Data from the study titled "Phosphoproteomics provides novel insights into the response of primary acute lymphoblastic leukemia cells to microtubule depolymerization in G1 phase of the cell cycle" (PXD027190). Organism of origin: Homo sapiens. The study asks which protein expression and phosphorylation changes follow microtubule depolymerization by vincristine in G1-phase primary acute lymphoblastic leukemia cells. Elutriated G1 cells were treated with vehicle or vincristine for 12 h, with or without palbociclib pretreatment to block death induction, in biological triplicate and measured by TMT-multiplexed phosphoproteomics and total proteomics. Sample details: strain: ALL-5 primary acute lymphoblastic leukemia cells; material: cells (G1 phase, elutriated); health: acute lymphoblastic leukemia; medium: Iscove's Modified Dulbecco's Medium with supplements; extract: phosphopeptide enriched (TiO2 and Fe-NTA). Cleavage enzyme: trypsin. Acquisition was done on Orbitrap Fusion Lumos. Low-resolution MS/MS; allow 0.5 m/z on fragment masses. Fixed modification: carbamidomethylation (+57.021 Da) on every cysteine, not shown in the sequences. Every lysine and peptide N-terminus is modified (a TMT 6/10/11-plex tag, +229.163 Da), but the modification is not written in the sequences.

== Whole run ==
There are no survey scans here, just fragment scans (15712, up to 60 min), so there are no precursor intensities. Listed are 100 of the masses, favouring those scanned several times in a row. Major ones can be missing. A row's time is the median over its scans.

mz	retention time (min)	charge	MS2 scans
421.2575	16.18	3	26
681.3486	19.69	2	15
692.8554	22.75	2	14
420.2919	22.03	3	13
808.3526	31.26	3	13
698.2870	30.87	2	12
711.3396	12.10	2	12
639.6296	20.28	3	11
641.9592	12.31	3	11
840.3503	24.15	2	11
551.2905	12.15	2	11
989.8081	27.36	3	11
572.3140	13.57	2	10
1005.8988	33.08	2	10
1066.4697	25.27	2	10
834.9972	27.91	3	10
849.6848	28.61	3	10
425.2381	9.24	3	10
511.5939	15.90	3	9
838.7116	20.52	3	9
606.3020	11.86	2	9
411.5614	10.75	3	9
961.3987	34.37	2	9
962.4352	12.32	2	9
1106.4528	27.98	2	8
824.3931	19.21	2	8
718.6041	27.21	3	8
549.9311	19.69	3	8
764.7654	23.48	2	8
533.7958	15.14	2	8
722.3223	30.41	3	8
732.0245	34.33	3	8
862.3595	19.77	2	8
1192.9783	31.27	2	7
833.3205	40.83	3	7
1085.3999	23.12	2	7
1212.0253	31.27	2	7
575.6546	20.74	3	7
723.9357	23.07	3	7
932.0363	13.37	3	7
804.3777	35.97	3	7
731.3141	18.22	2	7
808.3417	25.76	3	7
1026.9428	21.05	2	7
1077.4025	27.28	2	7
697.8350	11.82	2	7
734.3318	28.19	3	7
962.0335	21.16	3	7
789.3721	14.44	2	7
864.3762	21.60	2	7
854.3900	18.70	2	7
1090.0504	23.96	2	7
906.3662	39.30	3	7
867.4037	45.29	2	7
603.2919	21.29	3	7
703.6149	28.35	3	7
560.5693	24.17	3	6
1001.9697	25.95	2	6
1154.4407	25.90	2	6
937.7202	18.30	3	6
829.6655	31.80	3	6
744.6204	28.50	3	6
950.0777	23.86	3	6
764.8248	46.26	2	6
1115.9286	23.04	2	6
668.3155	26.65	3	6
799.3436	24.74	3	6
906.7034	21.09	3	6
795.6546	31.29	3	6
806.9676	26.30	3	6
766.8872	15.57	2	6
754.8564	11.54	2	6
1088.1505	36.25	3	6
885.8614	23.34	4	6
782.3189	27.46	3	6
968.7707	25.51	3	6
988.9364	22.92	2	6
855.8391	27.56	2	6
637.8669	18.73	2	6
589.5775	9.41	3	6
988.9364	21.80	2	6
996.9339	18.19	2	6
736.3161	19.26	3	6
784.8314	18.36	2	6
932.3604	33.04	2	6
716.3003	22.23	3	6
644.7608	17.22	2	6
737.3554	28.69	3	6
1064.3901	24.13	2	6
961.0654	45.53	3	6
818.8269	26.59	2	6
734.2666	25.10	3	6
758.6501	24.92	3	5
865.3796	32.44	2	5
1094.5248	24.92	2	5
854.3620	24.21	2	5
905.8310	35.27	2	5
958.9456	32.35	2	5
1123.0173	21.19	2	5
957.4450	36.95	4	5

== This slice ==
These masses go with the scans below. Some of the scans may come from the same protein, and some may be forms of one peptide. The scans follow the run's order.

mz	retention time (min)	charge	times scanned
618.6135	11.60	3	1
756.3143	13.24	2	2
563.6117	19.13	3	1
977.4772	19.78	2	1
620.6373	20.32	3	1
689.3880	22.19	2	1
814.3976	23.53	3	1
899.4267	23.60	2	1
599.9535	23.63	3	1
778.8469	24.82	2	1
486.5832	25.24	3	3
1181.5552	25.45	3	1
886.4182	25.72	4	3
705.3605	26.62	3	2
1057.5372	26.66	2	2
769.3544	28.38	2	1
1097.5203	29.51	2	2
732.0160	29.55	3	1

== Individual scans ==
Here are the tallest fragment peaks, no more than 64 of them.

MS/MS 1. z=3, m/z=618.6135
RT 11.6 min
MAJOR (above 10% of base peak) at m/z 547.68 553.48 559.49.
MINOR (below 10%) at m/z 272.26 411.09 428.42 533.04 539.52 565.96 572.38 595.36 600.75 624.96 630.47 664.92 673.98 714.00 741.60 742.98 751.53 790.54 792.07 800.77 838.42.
Best candidate: HLDRS[+79.9663]PES[+79.9663]DRPR
Assignment confidence: fairly confident, 90%
Peaks accounted for: 428.42 = y3+ | 595.36 = b3+ | 664.92 = b9-H3PO4++ | 838.42 = y7-H3PO4+

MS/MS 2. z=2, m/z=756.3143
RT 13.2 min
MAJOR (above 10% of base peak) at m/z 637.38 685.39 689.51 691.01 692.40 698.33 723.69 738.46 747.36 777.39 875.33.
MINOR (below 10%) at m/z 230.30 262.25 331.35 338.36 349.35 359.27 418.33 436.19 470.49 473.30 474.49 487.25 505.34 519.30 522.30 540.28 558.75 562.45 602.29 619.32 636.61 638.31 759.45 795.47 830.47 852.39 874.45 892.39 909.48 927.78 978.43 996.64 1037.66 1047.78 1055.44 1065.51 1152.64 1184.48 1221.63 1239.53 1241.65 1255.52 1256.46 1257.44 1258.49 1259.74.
Best candidate: EYDTGGGS[+79.9663]SSSR
Assignment confidence: tentative, 55%
Other possibilities: EYDTGGGSS[+79.9663]SSR (doubtful, 35%); EYDTGGGSSS[+79.9663]SR (doubtful, 10%)
Peaks accounted for, assuming the first: 349.35 = y3+ | 359.27 = b1+ | 436.19 = y4+ | 505.34 = y5-H3PO4+ | 522.30 = b2+ | 637.38 = b3+ | 638.31 = b3+ M+1 | 738.46 = b4+ | 747.36 = prec-H2O++ | 777.39 = y9-H3PO4+ or b5-H2O+ | 795.47 = b5+ | 852.39 = b6+ | 875.33 = y9+ | 892.39 = y10-H3PO4+ | 909.48 = b7+ | 978.43 = b8-H3PO4+ | 1055.44 = y11-H3PO4+ | 1065.51 = b9-H3PO4+ | 1152.64 = b10-H3PO4+ | 1239.53 = b11-H3PO4+

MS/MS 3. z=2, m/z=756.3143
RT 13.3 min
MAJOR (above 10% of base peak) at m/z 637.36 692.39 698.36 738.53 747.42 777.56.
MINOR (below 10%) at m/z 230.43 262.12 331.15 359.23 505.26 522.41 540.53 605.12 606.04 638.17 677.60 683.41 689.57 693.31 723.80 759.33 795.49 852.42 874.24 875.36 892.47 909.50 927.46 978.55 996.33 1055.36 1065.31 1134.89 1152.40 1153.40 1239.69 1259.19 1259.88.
Best candidate: EYDTGGGSSS[+79.9663]SR
Assignment confidence: tentative, 55%
Other possibilities: EYDTGGGSS[+79.9663]SSR (doubtful, 30%); EYDTGGGS[+79.9663]SSSR (doubtful, 5%); EYDTGGGSSSS[+79.9663]R (doubtful, 5%)
Peaks accounted for, assuming the first: 262.12 = y2+ | 359.23 = b1+ | 505.26 = y5-H3PO4+ | 522.41 = b2+ | 637.36 = b3+ | 638.17 = b3+ M+1 | 738.53 = b4+ | 747.42 = prec-H2O++ | 777.56 = b5-H2O+ or y9-H3PO4+ | 795.49 = b5+ | 852.42 = b6+ | 875.36 = y9+ | 892.47 = y10-H3PO4+ | 909.50 = b7+ | 996.33 = b8+ | 1055.36 = y11-H3PO4+ | 1152.40 = b10-H3PO4+ | 1239.69 = b11-H3PO4+

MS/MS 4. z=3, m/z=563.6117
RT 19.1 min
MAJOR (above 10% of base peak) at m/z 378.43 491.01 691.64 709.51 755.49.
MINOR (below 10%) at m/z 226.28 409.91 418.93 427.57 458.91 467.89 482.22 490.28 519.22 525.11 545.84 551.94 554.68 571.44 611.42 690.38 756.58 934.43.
Best candidate: AGS[+79.9663]PSPQPSGELPR
Assignment confidence: leaning, 75%
Other possibilities: AGSPS[+79.9663]PQPSGELPR (doubtful, 10%)
Peaks accounted for, assuming the first: 378.43 = y7++ | 418.93 = b7-H3PO4++ | 458.91 = b7-H2O++ | 491.01 = y9++ | 525.11 = b3+ | 571.44 = y5+ | 611.42 = b5-H3PO4+ | 709.51 = b12++ or b5+ | 755.49 = y7+ | 756.58 = y7+ M+1 | 934.43 = b7+

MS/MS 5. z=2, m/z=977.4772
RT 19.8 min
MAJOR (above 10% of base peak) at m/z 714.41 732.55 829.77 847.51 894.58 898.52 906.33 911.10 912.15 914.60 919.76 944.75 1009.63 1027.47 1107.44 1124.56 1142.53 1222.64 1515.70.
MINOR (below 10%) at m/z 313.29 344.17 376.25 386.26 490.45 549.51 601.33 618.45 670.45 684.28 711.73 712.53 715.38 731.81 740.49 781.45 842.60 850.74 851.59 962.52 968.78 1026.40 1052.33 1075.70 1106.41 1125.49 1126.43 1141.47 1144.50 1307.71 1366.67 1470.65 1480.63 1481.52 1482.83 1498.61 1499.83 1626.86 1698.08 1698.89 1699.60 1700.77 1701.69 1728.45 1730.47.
Best candidate: RYYS[+79.9663]IDDNQNK
Assignment confidence: confident, 99%
Peaks accounted for: 376.25 = y1+ | 386.26 = b1+ | 490.45 = y2+ | 549.51 = b2+ | 601.33 = y3-NH3+ | 618.45 = y3+ | 712.53 = b3+ | 714.41 = y4-H2O+ | 732.55 = y4+ | 781.45 = b4-H3PO4+ | 847.51 = y5+ | 894.58 = b5-H3PO4+ | 962.52 = y6+ | 968.78 = prec-H2O++ | 1009.63 = b6-H3PO4+ | 1075.70 = y7+ | 1107.44 = b6+ | 1124.56 = b7-H3PO4+ | 1125.49 = b7-H3PO4+ M+1 | 1144.50 = y8-H3PO4+ | 1222.64 = b7+ | 1307.71 = y9-H3PO4+ | 1366.67 = b9-H3PO4+ | 1470.65 = y10-H3PO4+ | 1480.63 = b10-H3PO4+ | 1481.52 = b10-H3PO4+ M+1

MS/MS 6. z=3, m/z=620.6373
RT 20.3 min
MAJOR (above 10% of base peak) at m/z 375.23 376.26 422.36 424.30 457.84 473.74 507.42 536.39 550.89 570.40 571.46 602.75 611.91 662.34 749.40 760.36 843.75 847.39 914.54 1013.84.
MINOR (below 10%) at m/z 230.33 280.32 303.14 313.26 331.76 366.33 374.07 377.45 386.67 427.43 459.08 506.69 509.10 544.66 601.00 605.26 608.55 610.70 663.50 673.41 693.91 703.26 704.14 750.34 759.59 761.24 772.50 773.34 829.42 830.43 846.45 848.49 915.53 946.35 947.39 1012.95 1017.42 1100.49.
Best candidate: EEAGGVAAVSGS[+79.9663]CK
Assignment confidence: confident, 99%
Peaks accounted for: 303.14 = y3-H3PO4++ | 331.76 = y4-H3PO4++ | 375.23 = y5-H3PO4++ | 376.26 = y1+ | 377.45 = y1+ M+1 | 422.36 = b7++ | 424.30 = y5++ | 457.84 = b8++ | 473.74 = y6++ | 507.42 = b9++ | 536.39 = y2+ | 550.89 = b10++ | 570.40 = b11-H2O++ | 605.26 = y3-H3PO4+ | 662.34 = y4-H3PO4+ | 663.50 = y4-H3PO4+ M+1 | 673.41 = b5+ | 693.91 = b13-H3PO4++ | 703.26 = y3+ | 704.14 = y3+ M+1 | 749.40 = y5-H3PO4+ | 750.34 = y5-H3PO4+ M+1 | 760.36 = y4+ | 761.24 = y4+ M+1 | 772.50 = b6+ | 773.34 = b6+ M+1 | 829.42 = y5-H2O+ | 847.39 = y5+ | 914.54 = b8+ | 915.53 = b8+ M+1 | 946.35 = y6+ | 947.39 = y6+ M+1 | 1017.42 = y7+ | 1100.49 = b10+

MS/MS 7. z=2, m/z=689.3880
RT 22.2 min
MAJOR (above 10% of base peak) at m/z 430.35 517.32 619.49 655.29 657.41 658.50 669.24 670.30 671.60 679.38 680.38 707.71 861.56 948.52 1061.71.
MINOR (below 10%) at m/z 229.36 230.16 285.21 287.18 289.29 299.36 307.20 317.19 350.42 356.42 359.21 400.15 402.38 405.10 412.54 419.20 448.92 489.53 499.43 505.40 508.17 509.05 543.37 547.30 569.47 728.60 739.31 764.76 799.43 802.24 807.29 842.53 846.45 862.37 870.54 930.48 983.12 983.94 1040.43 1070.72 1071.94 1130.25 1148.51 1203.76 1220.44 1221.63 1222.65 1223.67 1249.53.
Best candidate: SLSPGGAALGYR
Assignment confidence: confident, 99%
Peaks accounted for: 289.29 = a1+ | 317.19 = b1+ | 402.38 = a2+ | 430.35 = b2+ | 489.53 = a3+ | 499.43 = b3-H2O+ | 508.17 = y4+ | 517.32 = b3+ | 671.60 = b5+ | 680.38 = prec-H2O++ | 707.71 = y7+ | 728.60 = b6+ | 799.43 = b7+ | 842.53 = a8+ | 861.56 = y9+ | 862.37 = y9+ M+1 | 870.54 = b8+ | 948.52 = y10+ | 1061.71 = y11+ | 1203.76 = b11+

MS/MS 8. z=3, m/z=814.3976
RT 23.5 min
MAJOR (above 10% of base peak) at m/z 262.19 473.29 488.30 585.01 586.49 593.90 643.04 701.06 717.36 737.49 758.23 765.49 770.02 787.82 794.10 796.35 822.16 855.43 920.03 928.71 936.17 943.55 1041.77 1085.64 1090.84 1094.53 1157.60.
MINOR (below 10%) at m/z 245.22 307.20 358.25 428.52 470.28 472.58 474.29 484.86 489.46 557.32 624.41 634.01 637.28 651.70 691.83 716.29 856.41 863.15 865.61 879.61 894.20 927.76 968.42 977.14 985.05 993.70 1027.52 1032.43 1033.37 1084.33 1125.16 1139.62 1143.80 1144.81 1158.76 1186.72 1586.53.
Best candidate: QDIMPEVDKQSGS[+79.9663]PESR
Assignment confidence: fairly confident, 95%
Peaks accounted for: 262.19 = y2+ | 358.25 = b1+ | 470.28 = y4-H2O+ | 473.29 = b2+ | 474.29 = b2+ M+1 | 488.30 = y4+ | 489.46 = y4+ M+1 | 557.32 = y5-H3PO4+ | 586.49 = b3+ | 593.90 = y9-H3PO4++ | 634.01 = y9-H2O++ | 637.28 = y5-H2O+ | 643.04 = y9++ | 717.36 = b4+ | 758.23 = b9++ | 765.49 = y12-H3PO4++ | 822.16 = b10++ | 863.15 = y13++ | 865.61 = b11++ | 879.61 = y14-H3PO4++ | 894.20 = b12++ | 928.71 = y14++ or b13-H3PO4++ | 936.17 = y15-H3PO4++ | 943.55 = b6+ | 977.14 = b14-H3PO4++ | 985.05 = y15++ | 993.70 = y16-H3PO4++ | 1041.77 = b15-H3PO4++ | 1090.84 = b15++ | 1125.16 = b16-H2O++ | 1139.62 = b8-H2O+ | 1157.60 = b8+ | 1158.76 = b8+ M+1 | 1186.72 = y9-H3PO4+

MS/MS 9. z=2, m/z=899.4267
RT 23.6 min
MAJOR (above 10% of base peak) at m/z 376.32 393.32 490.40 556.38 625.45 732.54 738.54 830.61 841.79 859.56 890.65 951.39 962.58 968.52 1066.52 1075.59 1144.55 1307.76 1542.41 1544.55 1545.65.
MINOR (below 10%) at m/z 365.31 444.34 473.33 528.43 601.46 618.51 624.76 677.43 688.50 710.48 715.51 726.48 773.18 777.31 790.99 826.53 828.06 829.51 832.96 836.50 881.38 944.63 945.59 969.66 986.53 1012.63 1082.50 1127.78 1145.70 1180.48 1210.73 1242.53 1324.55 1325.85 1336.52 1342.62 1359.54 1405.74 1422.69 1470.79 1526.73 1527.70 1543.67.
Relative to scan 5, the neutral mass is about 156.10 Da lighter. Recurring here: that scan's y1+, y2+, y3+, y4+, y6+ and y7+. Moved by the same mass: scan 5's b2+ to 393.32 (b1+ here), b3+ to 556.38 (b2+ here), b6+ to 951.39 (b5+ here), b7+ to 1066.52 (b6+ here).
Best candidate: YYS[+79.9663]IDDNQNK
Assignment confidence: confident, 99%
Peaks accounted for: 365.31 = a1+ | 376.32 = y1+ | 393.32 = b1+ | 473.33 = y2-NH3+ | 490.40 = y2+ | 528.43 = a2+ | 556.38 = b2+ | 601.46 = y3-NH3+ | 618.51 = y3+ | 625.45 = b3-H3PO4+ | 715.51 = y4-NH3+ | 732.54 = y4+ | 738.54 = b4-H3PO4+ | 829.51 = y5-H2O+ | 836.50 = b4+ | 890.65 = prec-H2O++ | 944.63 = y6-H2O+ | 945.59 = y6-NH3+ | 951.39 = b5+ | 962.58 = y6+ | 968.52 = b6-H3PO4+ | 969.66 = b6-H3PO4+ M+1 | 1066.52 = b6+ | 1075.59 = y7+ | 1082.50 = b7-H3PO4+ | 1144.55 = y8-H3PO4+ | 1145.70 = y8-H3PO4+ M+1 | 1180.48 = b7+ | 1210.73 = b8-H3PO4+ | 1242.53 = y8+ | 1307.76 = y9-H3PO4+ | 1324.55 = b9-H3PO4+ | 1405.74 = y9+ | 1422.69 = b9+

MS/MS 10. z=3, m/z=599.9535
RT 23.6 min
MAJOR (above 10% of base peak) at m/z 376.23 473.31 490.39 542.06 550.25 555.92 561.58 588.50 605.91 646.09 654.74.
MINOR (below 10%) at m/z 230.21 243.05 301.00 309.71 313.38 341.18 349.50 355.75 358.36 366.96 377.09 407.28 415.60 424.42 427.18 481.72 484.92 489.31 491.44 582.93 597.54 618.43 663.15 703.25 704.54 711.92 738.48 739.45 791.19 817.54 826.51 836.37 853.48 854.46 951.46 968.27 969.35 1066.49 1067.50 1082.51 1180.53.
The same neutral mass as scan 9, in a different charge state and at about the same time. The peaks in common include scan 9's b4+, b5+, b6+, b7+, y1+, y2+ and y3+.
Best candidate: YYS[+79.9663]IDDNQNK
Assignment confidence: confident, 99%
Peaks accounted for: 309.71 = y3++ | 358.36 = y1-H2O+ | 376.23 = y1+ | 377.09 = y1+ M+1 | 424.42 = y5++ | 427.18 = b5-H3PO4++ | 473.31 = y2-NH3+ or y6-NH3++ | 481.72 = y6++ | 484.92 = b6-H3PO4++ | 490.39 = y2+ | 491.44 = y2+ M+1 | 542.06 = b7-H3PO4++ | 605.91 = b8-H3PO4++ | 618.43 = y3+ | 646.09 = b8-H2O++ | 654.74 = b8++ | 711.92 = b9++ | 738.48 = b4-H3PO4+ | 739.45 = b4-H3PO4+ M+1 | 836.37 = b4+ | 853.48 = b5-H3PO4+ | 854.46 = b5-H3PO4+ M+1 | 951.46 = b5+ | 1066.49 = b6+ | 1067.50 = b6+ M+1 | 1082.51 = b7-H3PO4+ | 1180.53 = b7+

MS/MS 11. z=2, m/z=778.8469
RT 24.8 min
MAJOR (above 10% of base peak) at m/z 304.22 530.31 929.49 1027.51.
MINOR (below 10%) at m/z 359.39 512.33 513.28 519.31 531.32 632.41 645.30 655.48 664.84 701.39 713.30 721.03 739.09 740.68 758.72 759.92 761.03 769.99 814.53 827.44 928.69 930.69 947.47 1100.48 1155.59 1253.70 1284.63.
Best candidate: ECLS[+79.9663]LDPEER
Assignment confidence: confident, 99%
Peaks accounted for: 304.22 = y2+ | 512.33 = y4-H2O+ | 519.31 = b2+ | 530.31 = y4+ | 531.32 = y4+ M+1 | 632.41 = b3+ | 645.30 = y5+ | 701.39 = b4-H3PO4+ | 769.99 = prec-H2O++ | 814.53 = b5-H3PO4+ | 827.44 = y7-H3PO4+ | 929.49 = b6-H3PO4+ | 1027.51 = b6+ | 1100.48 = y9-H3PO4+ | 1155.59 = b8-H3PO4+ | 1284.63 = b9-H3PO4+

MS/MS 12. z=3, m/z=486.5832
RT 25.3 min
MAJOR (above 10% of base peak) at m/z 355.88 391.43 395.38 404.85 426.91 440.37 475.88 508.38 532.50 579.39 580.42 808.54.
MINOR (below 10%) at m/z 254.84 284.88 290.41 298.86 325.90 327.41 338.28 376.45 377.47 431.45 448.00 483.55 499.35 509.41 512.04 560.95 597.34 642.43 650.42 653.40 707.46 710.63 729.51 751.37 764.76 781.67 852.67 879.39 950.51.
Compared with scan 7, the neutral mass is about 79.97 Da heavier. The peaks in common include that scan's y4+ and y7+. Moved by the same mass: that scan's b3+ to 597.34, b5+ to 751.37, b6+ to 808.54, b7+ to 879.39, b8+ to 950.51.
Best candidate: SLS[+79.9663]PGGAALGYR
Assignment confidence: leaning, 70%
Other possibilities: S[+79.9663]LSPGGAALGYR (doubtful, 30%)
Peaks accounted for, assuming the first: 254.84 = y4++ | 325.90 = y6++ | 338.28 = y2+ | 355.88 = b6-H3PO4++ | 376.45 = b5++ | 391.43 = b7-H3PO4++ | 395.38 = y3+ | 404.85 = b6++ | 426.91 = b8-H3PO4++ | 431.45 = y9++ or b7-H2O++ | 440.37 = b7++ | 475.88 = b8++ | 483.55 = b9-H3PO4++ | 499.35 = b3-H3PO4+ | 508.38 = y4+ | 509.41 = y4+ M+1 | 512.04 = b10-H3PO4++ | 532.50 = b9++ | 560.95 = b10++ | 579.39 = y5+ | 580.42 = y5+ M+1 | 597.34 = b3+ | 650.42 = y6+ | 653.40 = b5-H3PO4+ | 707.46 = y7+ | 710.63 = b6-H3PO4+ | 751.37 = b5+ | 808.54 = b6+ | 852.67 = b8-H3PO4+ | 879.39 = b7+ | 950.51 = b8+

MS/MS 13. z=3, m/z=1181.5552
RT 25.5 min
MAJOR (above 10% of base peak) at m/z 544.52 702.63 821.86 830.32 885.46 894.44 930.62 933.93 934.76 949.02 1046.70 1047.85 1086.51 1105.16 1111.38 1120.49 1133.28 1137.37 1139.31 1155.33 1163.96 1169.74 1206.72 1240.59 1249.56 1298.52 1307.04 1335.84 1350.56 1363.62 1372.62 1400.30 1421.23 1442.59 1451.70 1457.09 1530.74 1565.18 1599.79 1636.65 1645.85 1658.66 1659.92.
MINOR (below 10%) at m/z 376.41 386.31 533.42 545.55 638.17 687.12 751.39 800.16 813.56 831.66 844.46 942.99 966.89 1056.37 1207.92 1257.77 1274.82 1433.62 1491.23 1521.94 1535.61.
Best candidate: SS[+79.9663]FNVSDVARPEAAGSPPEEGGCTEGTPAK
Assignment confidence: tentative, 55%
Other possibilities: S[+79.9663]SFNVSDVARPEAAGSPPEEGGCTEGTPAK (tentative, 40%); SSFNVS[+79.9663]DVARPEAAGSPPEEGGCTEGTPAK (doubtful, 5%)
Peaks accounted for, assuming the first: 376.41 = y1+ | 386.31 = b2-H3PO4+ | 533.42 = b3-H3PO4+ | 544.52 = y3+ | 545.55 = y3+ M+1 | 638.17 = b10-H3PO4++ | 702.63 = y5+ | 813.56 = y6-H2O+ | 830.32 = y14++ | 831.66 = y6+ | 844.46 = b5+ | 894.44 = b16-H3PO4++ | 933.93 = y26+++ or b16-H2O++ | 1046.70 = b7+ | 1047.85 = b7+ M+1 | 1086.51 = y20++ | 1120.49 = b20-H3PO4++ | 1155.33 = y21-H2O++ | 1206.72 = y10+ | 1249.56 = y23++ | 1274.82 = b10-H3PO4+ | 1307.04 = y24++ | 1335.84 = y11+ | 1350.56 = y25++ | 1372.62 = b10+ or b25-H3PO4++ | 1421.23 = b25++ | 1457.09 = y27++ | 1491.23 = b27-H2O++ | 1535.61 = b29-H3PO4++ | 1565.18 = y29-H3PO4++ | 1658.66 = y14+

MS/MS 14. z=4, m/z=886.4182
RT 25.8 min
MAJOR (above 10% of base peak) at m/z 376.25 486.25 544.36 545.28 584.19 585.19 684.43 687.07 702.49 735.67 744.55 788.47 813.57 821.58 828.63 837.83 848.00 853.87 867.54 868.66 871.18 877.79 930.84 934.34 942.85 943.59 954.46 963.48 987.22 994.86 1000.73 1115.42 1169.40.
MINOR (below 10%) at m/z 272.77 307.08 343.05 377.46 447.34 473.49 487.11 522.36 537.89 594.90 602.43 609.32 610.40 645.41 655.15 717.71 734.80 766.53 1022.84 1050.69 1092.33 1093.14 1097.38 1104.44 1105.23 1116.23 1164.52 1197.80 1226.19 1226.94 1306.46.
Best candidate: SS[+79.9663]FNVSDVARPEAAGSPPEEGGCTEGTPAK
Assignment confidence: doubtful, 30%
Other possibilities: SSFNVS[+79.9663]DVARPEAAGSPPEEGGCTEGTPAK (doubtful, 25%); SSFNVSDVARPEAAGS[+79.9663]PPEEGGCTEGTPAK (doubtful, 20%); S[+79.9663]SFNVSDVARPEAAGSPPEEGGCTEGTPAK (doubtful, 15%)
Peaks accounted for, assuming the first: 272.77 = y3++ | 376.25 = y1+ | 447.34 = y2+ | 544.36 = y3+ | 545.28 = y3+ M+1 | 645.41 = y4+ | 684.43 = y5-H2O+ | 687.07 = b10++ | 702.49 = y5+ | 735.67 = b11++ | 813.57 = y6-H2O+ | 871.18 = b14++ | 942.85 = b16++ or b17-H3PO4++ | 1104.44 = b19++ | 1169.40 = b20++ | 1197.80 = b21++ | 1226.19 = b22++

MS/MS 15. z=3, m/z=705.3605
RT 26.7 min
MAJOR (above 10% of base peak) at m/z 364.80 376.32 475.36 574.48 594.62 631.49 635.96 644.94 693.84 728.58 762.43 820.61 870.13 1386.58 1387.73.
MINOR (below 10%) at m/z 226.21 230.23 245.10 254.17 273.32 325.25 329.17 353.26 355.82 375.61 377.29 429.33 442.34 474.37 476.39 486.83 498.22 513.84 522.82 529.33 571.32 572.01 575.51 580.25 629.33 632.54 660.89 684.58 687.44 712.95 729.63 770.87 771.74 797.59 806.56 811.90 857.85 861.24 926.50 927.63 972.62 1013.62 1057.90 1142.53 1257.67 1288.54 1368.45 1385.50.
Best candidate: VLSS[+79.9663]TSEEDEPGVVK
Assignment confidence: tentative, 55%
Other possibilities: VLSSTS[+79.9663]EEDEPGVVK (doubtful, 20%); VLSST[+79.9663]SEEDEPGVVK (doubtful, 15%); VLS[+79.9663]STSEEDEPGVVK (doubtful, 10%)
Peaks accounted for, assuming the first: 364.80 = y5++ | 376.32 = y1+ | 377.29 = y1+ M+1 | 429.33 = y6++ | 442.34 = b2+ | 475.36 = y2+ | 476.39 = y2+ M+1 | 572.01 = b8++ | 574.48 = y3+ | 575.51 = y3+ M+1 | 580.25 = b9-H3PO4++ | 629.33 = b9++ | 631.49 = y4+ | 632.54 = y4+ M+1 | 644.94 = b10-H3PO4++ | 728.58 = y5+ | 729.63 = y5+ M+1 | 770.87 = b12++ | 771.74 = b13-H3PO4++ | 797.59 = b5+ | 820.61 = b13++ | 870.13 = b14++ | 972.62 = y7+ | 1013.62 = b7+ | 1142.53 = b8+ | 1257.67 = b9+ | 1386.58 = b10+ | 1387.73 = b10+ M+1

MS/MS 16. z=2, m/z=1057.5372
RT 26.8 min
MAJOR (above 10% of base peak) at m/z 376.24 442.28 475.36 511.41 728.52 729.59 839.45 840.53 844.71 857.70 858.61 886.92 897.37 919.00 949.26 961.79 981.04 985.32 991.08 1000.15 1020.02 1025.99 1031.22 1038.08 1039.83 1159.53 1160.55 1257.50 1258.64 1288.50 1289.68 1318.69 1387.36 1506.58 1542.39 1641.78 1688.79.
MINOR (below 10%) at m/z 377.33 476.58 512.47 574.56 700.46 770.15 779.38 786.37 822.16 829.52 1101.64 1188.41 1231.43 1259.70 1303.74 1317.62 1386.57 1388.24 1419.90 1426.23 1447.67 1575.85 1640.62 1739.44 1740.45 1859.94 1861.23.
Best candidate: VLS[+79.9663]STSEEDEPGVVK
Assignment confidence: leaning, 75%
Other possibilities: VLSS[+79.9663]TSEEDEPGVVK (doubtful, 20%)
Peaks accounted for, assuming the first: 376.24 = y1+ | 377.33 = y1+ M+1 | 442.28 = b2+ | 475.36 = y2+ | 511.41 = b3-H3PO4+ | 512.47 = b3-H3PO4+ M+1 | 574.56 = y3+ | 728.52 = y5+ | 729.59 = y5+ M+1 | 779.38 = b5-H2O+ | 786.37 = b6-H3PO4+ | 839.45 = y6-H2O+ | 840.53 = y6-NH3+ | 844.71 = y14-H3PO4++ | 857.70 = y6+ | 858.61 = y6+ M+1 | 1101.64 = y8+ | 1159.53 = b9-H3PO4+ | 1257.50 = b9+ | 1258.64 = b9+ M+1 | 1288.50 = b10-H3PO4+ | 1317.62 = y10+ | 1386.57 = b10+

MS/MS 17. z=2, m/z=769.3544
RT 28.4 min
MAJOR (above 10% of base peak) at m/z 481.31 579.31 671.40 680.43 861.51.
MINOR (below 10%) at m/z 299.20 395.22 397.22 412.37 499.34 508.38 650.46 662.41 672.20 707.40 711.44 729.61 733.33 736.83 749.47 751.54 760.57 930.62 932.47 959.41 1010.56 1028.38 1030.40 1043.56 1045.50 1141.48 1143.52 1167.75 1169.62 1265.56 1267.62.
Relative to scan 7, this peptide measures about 159.93 Da heavier. Shared peaks include scan 7's y4+, y7+ and y9+. Moved by the same mass: scan 7's b7+ to 959.41.
Best candidate: S[+79.9663]LS[+79.9663]PGGAALGYR
Assignment confidence: confident, 99%
Peaks accounted for: 395.22 = y3+ | 397.22 = b1+ | 412.37 = b2-H3PO4+ | 508.38 = y4+ | 579.31 = y5+ or b3-H3PO4+ | 650.46 = y6+ | 707.40 = y7+ | 733.33 = b5-H3PO4+ | 760.57 = prec-H2O++ | 861.51 = y9+ | 932.47 = b8-H3PO4+ | 959.41 = b7+ | 1043.56 = y11-H3PO4+ | 1045.50 = b9-H3PO4+ | 1143.52 = b9+ | 1265.56 = b11-H3PO4+

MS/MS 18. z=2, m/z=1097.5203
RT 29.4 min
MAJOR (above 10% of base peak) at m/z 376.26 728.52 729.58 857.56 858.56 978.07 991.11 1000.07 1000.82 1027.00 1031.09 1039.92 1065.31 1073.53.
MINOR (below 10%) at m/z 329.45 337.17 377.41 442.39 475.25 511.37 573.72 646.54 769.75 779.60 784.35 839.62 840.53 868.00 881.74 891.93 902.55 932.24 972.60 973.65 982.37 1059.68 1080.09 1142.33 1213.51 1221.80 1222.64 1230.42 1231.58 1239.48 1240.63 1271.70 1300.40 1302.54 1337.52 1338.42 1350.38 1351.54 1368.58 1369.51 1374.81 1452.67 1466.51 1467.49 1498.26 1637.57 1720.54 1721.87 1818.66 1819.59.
Best candidate: VLS[+79.9663]S[+79.9663]TSEEDEPGVVK
Assignment confidence: doubtful, 35%
Other possibilities: VLS[+79.9663]STS[+79.9663]EEDEPGVVK (doubtful, 25%); VLS[+79.9663]ST[+79.9663]SEEDEPGVVK (doubtful, 10%); VLSS[+79.9663]TS[+79.9663]EEDEPGVVK (doubtful, 10%)
Peaks accounted for, assuming the first: 329.45 = b1+ | 376.26 = y1+ | 377.41 = y1+ M+1 | 442.39 = b2+ | 475.25 = y2+ | 511.37 = b3-H3PO4+ | 728.52 = y5+ | 729.58 = y5+ M+1 | 779.60 = b5-H3PO4+ | 839.62 = y6-H2O+ | 857.56 = y6+ | 858.56 = y6+ M+1 | 868.00 = y13-H2O++ | 972.60 = y7+ | 1222.64 = b8+ | 1239.48 = b9-H3PO4+ | 1337.52 = b9+ | 1338.42 = b9+ M+1 | 1368.58 = b10-H3PO4+ | 1466.51 = b10+

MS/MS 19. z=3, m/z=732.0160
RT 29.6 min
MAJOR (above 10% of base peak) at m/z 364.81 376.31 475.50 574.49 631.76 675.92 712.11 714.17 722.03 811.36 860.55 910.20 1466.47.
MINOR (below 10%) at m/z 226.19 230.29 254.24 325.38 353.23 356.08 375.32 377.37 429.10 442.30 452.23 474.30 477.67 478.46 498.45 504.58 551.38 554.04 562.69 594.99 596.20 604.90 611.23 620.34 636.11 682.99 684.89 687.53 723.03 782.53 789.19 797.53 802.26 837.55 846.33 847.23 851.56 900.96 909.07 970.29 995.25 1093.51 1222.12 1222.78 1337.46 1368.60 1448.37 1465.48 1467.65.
Best candidate: VLS[+79.9663]STS[+79.9663]EEDEPGVVK
Assignment confidence: tentative, 40%
Other possibilities: VLSS[+79.9663]TS[+79.9663]EEDEPGVVK (doubtful, 25%); VLS[+79.9663]S[+79.9663]TSEEDEPGVVK (doubtful, 15%); VLSST[+79.9663]S[+79.9663]EEDEPGVVK (doubtful, 5%)
Peaks accounted for, assuming the first: 364.81 = y5++ | 376.31 = y1+ | 377.37 = y1+ M+1 | 442.30 = b2+ | 475.50 = y2+ | 562.69 = b8-H3PO4++ | 574.49 = y3+ | 620.34 = b9-H3PO4++ | 631.76 = y4+ | 684.89 = b10-H3PO4++ | 851.56 = b13-H2O++ | 860.55 = b13++ | 910.20 = b14++ | 1093.51 = b7+ | 1222.78 = b8+ | 1337.46 = b9+ | 1368.60 = b10-H3PO4+ | 1466.47 = b10+ | 1467.65 = b10+ M+1

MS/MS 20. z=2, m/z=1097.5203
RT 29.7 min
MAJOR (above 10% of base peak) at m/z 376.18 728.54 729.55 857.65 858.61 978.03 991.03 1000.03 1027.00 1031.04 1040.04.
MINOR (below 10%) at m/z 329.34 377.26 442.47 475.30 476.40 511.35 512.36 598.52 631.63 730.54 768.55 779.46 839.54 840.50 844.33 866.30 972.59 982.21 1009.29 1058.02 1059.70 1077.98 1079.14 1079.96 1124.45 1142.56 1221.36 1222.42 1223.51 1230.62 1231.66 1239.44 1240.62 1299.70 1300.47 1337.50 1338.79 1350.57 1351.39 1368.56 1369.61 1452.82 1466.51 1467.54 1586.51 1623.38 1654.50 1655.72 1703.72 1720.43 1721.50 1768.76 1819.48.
Best candidate: VLS[+79.9663]STS[+79.9663]EEDEPGVVK
Assignment confidence: tentative, 50%
Other possibilities: VLS[+79.9663]ST[+79.9663]SEEDEPGVVK (doubtful, 15%); VLSS[+79.9663]TS[+79.9663]EEDEPGVVK (doubtful, 10%); VLS[+79.9663]S[+79.9663]TSEEDEPGVVK (doubtful, 10%)
Peaks accounted for, assuming the first: 329.34 = b1+ | 376.18 = y1+ | 377.26 = y1+ M+1 | 442.47 = b2+ | 475.30 = y2+ | 476.40 = y2+ M+1 | 511.35 = b3-H3PO4+ | 512.36 = b3-H3PO4+ M+1 | 598.52 = b4-H3PO4+ | 631.63 = y4+ | 728.54 = y5+ | 729.55 = y5+ M+1 | 779.46 = b5-H2O+ | 839.54 = y6-H2O+ | 857.65 = y6+ | 858.61 = y6+ M+1 | 866.30 = b6-H3PO4+ | 972.59 = y7+ | 1124.45 = b8-H3PO4+ | 1222.42 = b8+ | 1223.51 = b8+ M+1 | 1230.62 = y9+ | 1239.44 = b9-H3PO4+ | 1299.70 = y10-H3PO4+ | 1337.50 = b9+ | 1368.56 = b10-H3PO4+ | 1466.51 = b10+

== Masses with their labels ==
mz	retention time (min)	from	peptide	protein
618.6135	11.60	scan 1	HLDRS[+79.9663]PES[+79.9663]DRPR	RBM15
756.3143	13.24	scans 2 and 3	EYDTGGGSSS[+79.9663]SR (site uncertain)	RBM15
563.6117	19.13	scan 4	AGS[+79.9663]PSPQPSGELPR (site uncertain)	ARHGAP45
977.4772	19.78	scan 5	RYYS[+79.9663]IDDNQNK	NCOA7
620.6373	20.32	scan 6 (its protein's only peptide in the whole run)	EEAGGVAAVSGS[+79.9663]CK	KDM6B (rests on one peptide)
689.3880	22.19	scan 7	SLSPGGAALGYR	RBM15
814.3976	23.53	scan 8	QDIMPEVDKQSGS[+79.9663]PESR	NCOA7
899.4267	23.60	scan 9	YYS[+79.9663]IDDNQNK	NCOA7
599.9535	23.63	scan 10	YYS[+79.9663]IDDNQNK	NCOA7
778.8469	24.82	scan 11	ECLS[+79.9663]LDPEER	NCOA7
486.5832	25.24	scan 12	SLS[+79.9663]PGGAALGYR (site uncertain)	RBM15
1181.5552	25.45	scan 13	SS[+79.9663]FNVSDVARPEAAGSPPEEGGCTEGTPAK (site uncertain)	ARHGAP45
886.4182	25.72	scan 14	SS[+79.9663]FNVSDVARPEAAGSPPEEGGCTEGTPAK (site uncertain)	ARHGAP45
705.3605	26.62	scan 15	VLSS[+79.9663]TSEEDEPGVVK (site uncertain)	NCOA7
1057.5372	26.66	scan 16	VLS[+79.9663]STSEEDEPGVVK (site uncertain)	NCOA7
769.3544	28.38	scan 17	S[+79.9663]LS[+79.9663]PGGAALGYR	RBM15
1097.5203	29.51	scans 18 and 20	VLS[+79.9663]STS[+79.9663]EEDEPGVVK (site uncertain)	NCOA7
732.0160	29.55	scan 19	VLS[+79.9663]STS[+79.9663]EEDEPGVVK (site uncertain)	NCOA7

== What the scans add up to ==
- Scans 1, 2, 3, 7, 12 and 17: 3 peptides of RNA-binding protein 15 (RBM15, Q96T37). These scans cover residues 111-122, 292-303 and 652-663 of its 977 residues.
- Scans 4, 13 and 14: 2 peptides of Rho GTPase-activating protein 45 (ARHGAP45, Q92619). These scans cover residues 21-34 and 577-606 of its 1136 residues.
- Scans 5, 8, 9, 10, 11, 15, 16, 18, 19 and 20: 5 peptides of Nuclear receptor coactivator 7 (NCOA7, Q8NI08). These scans cover residues 86-96, 206-220, 438-447 and 490-506 of its 942 residues.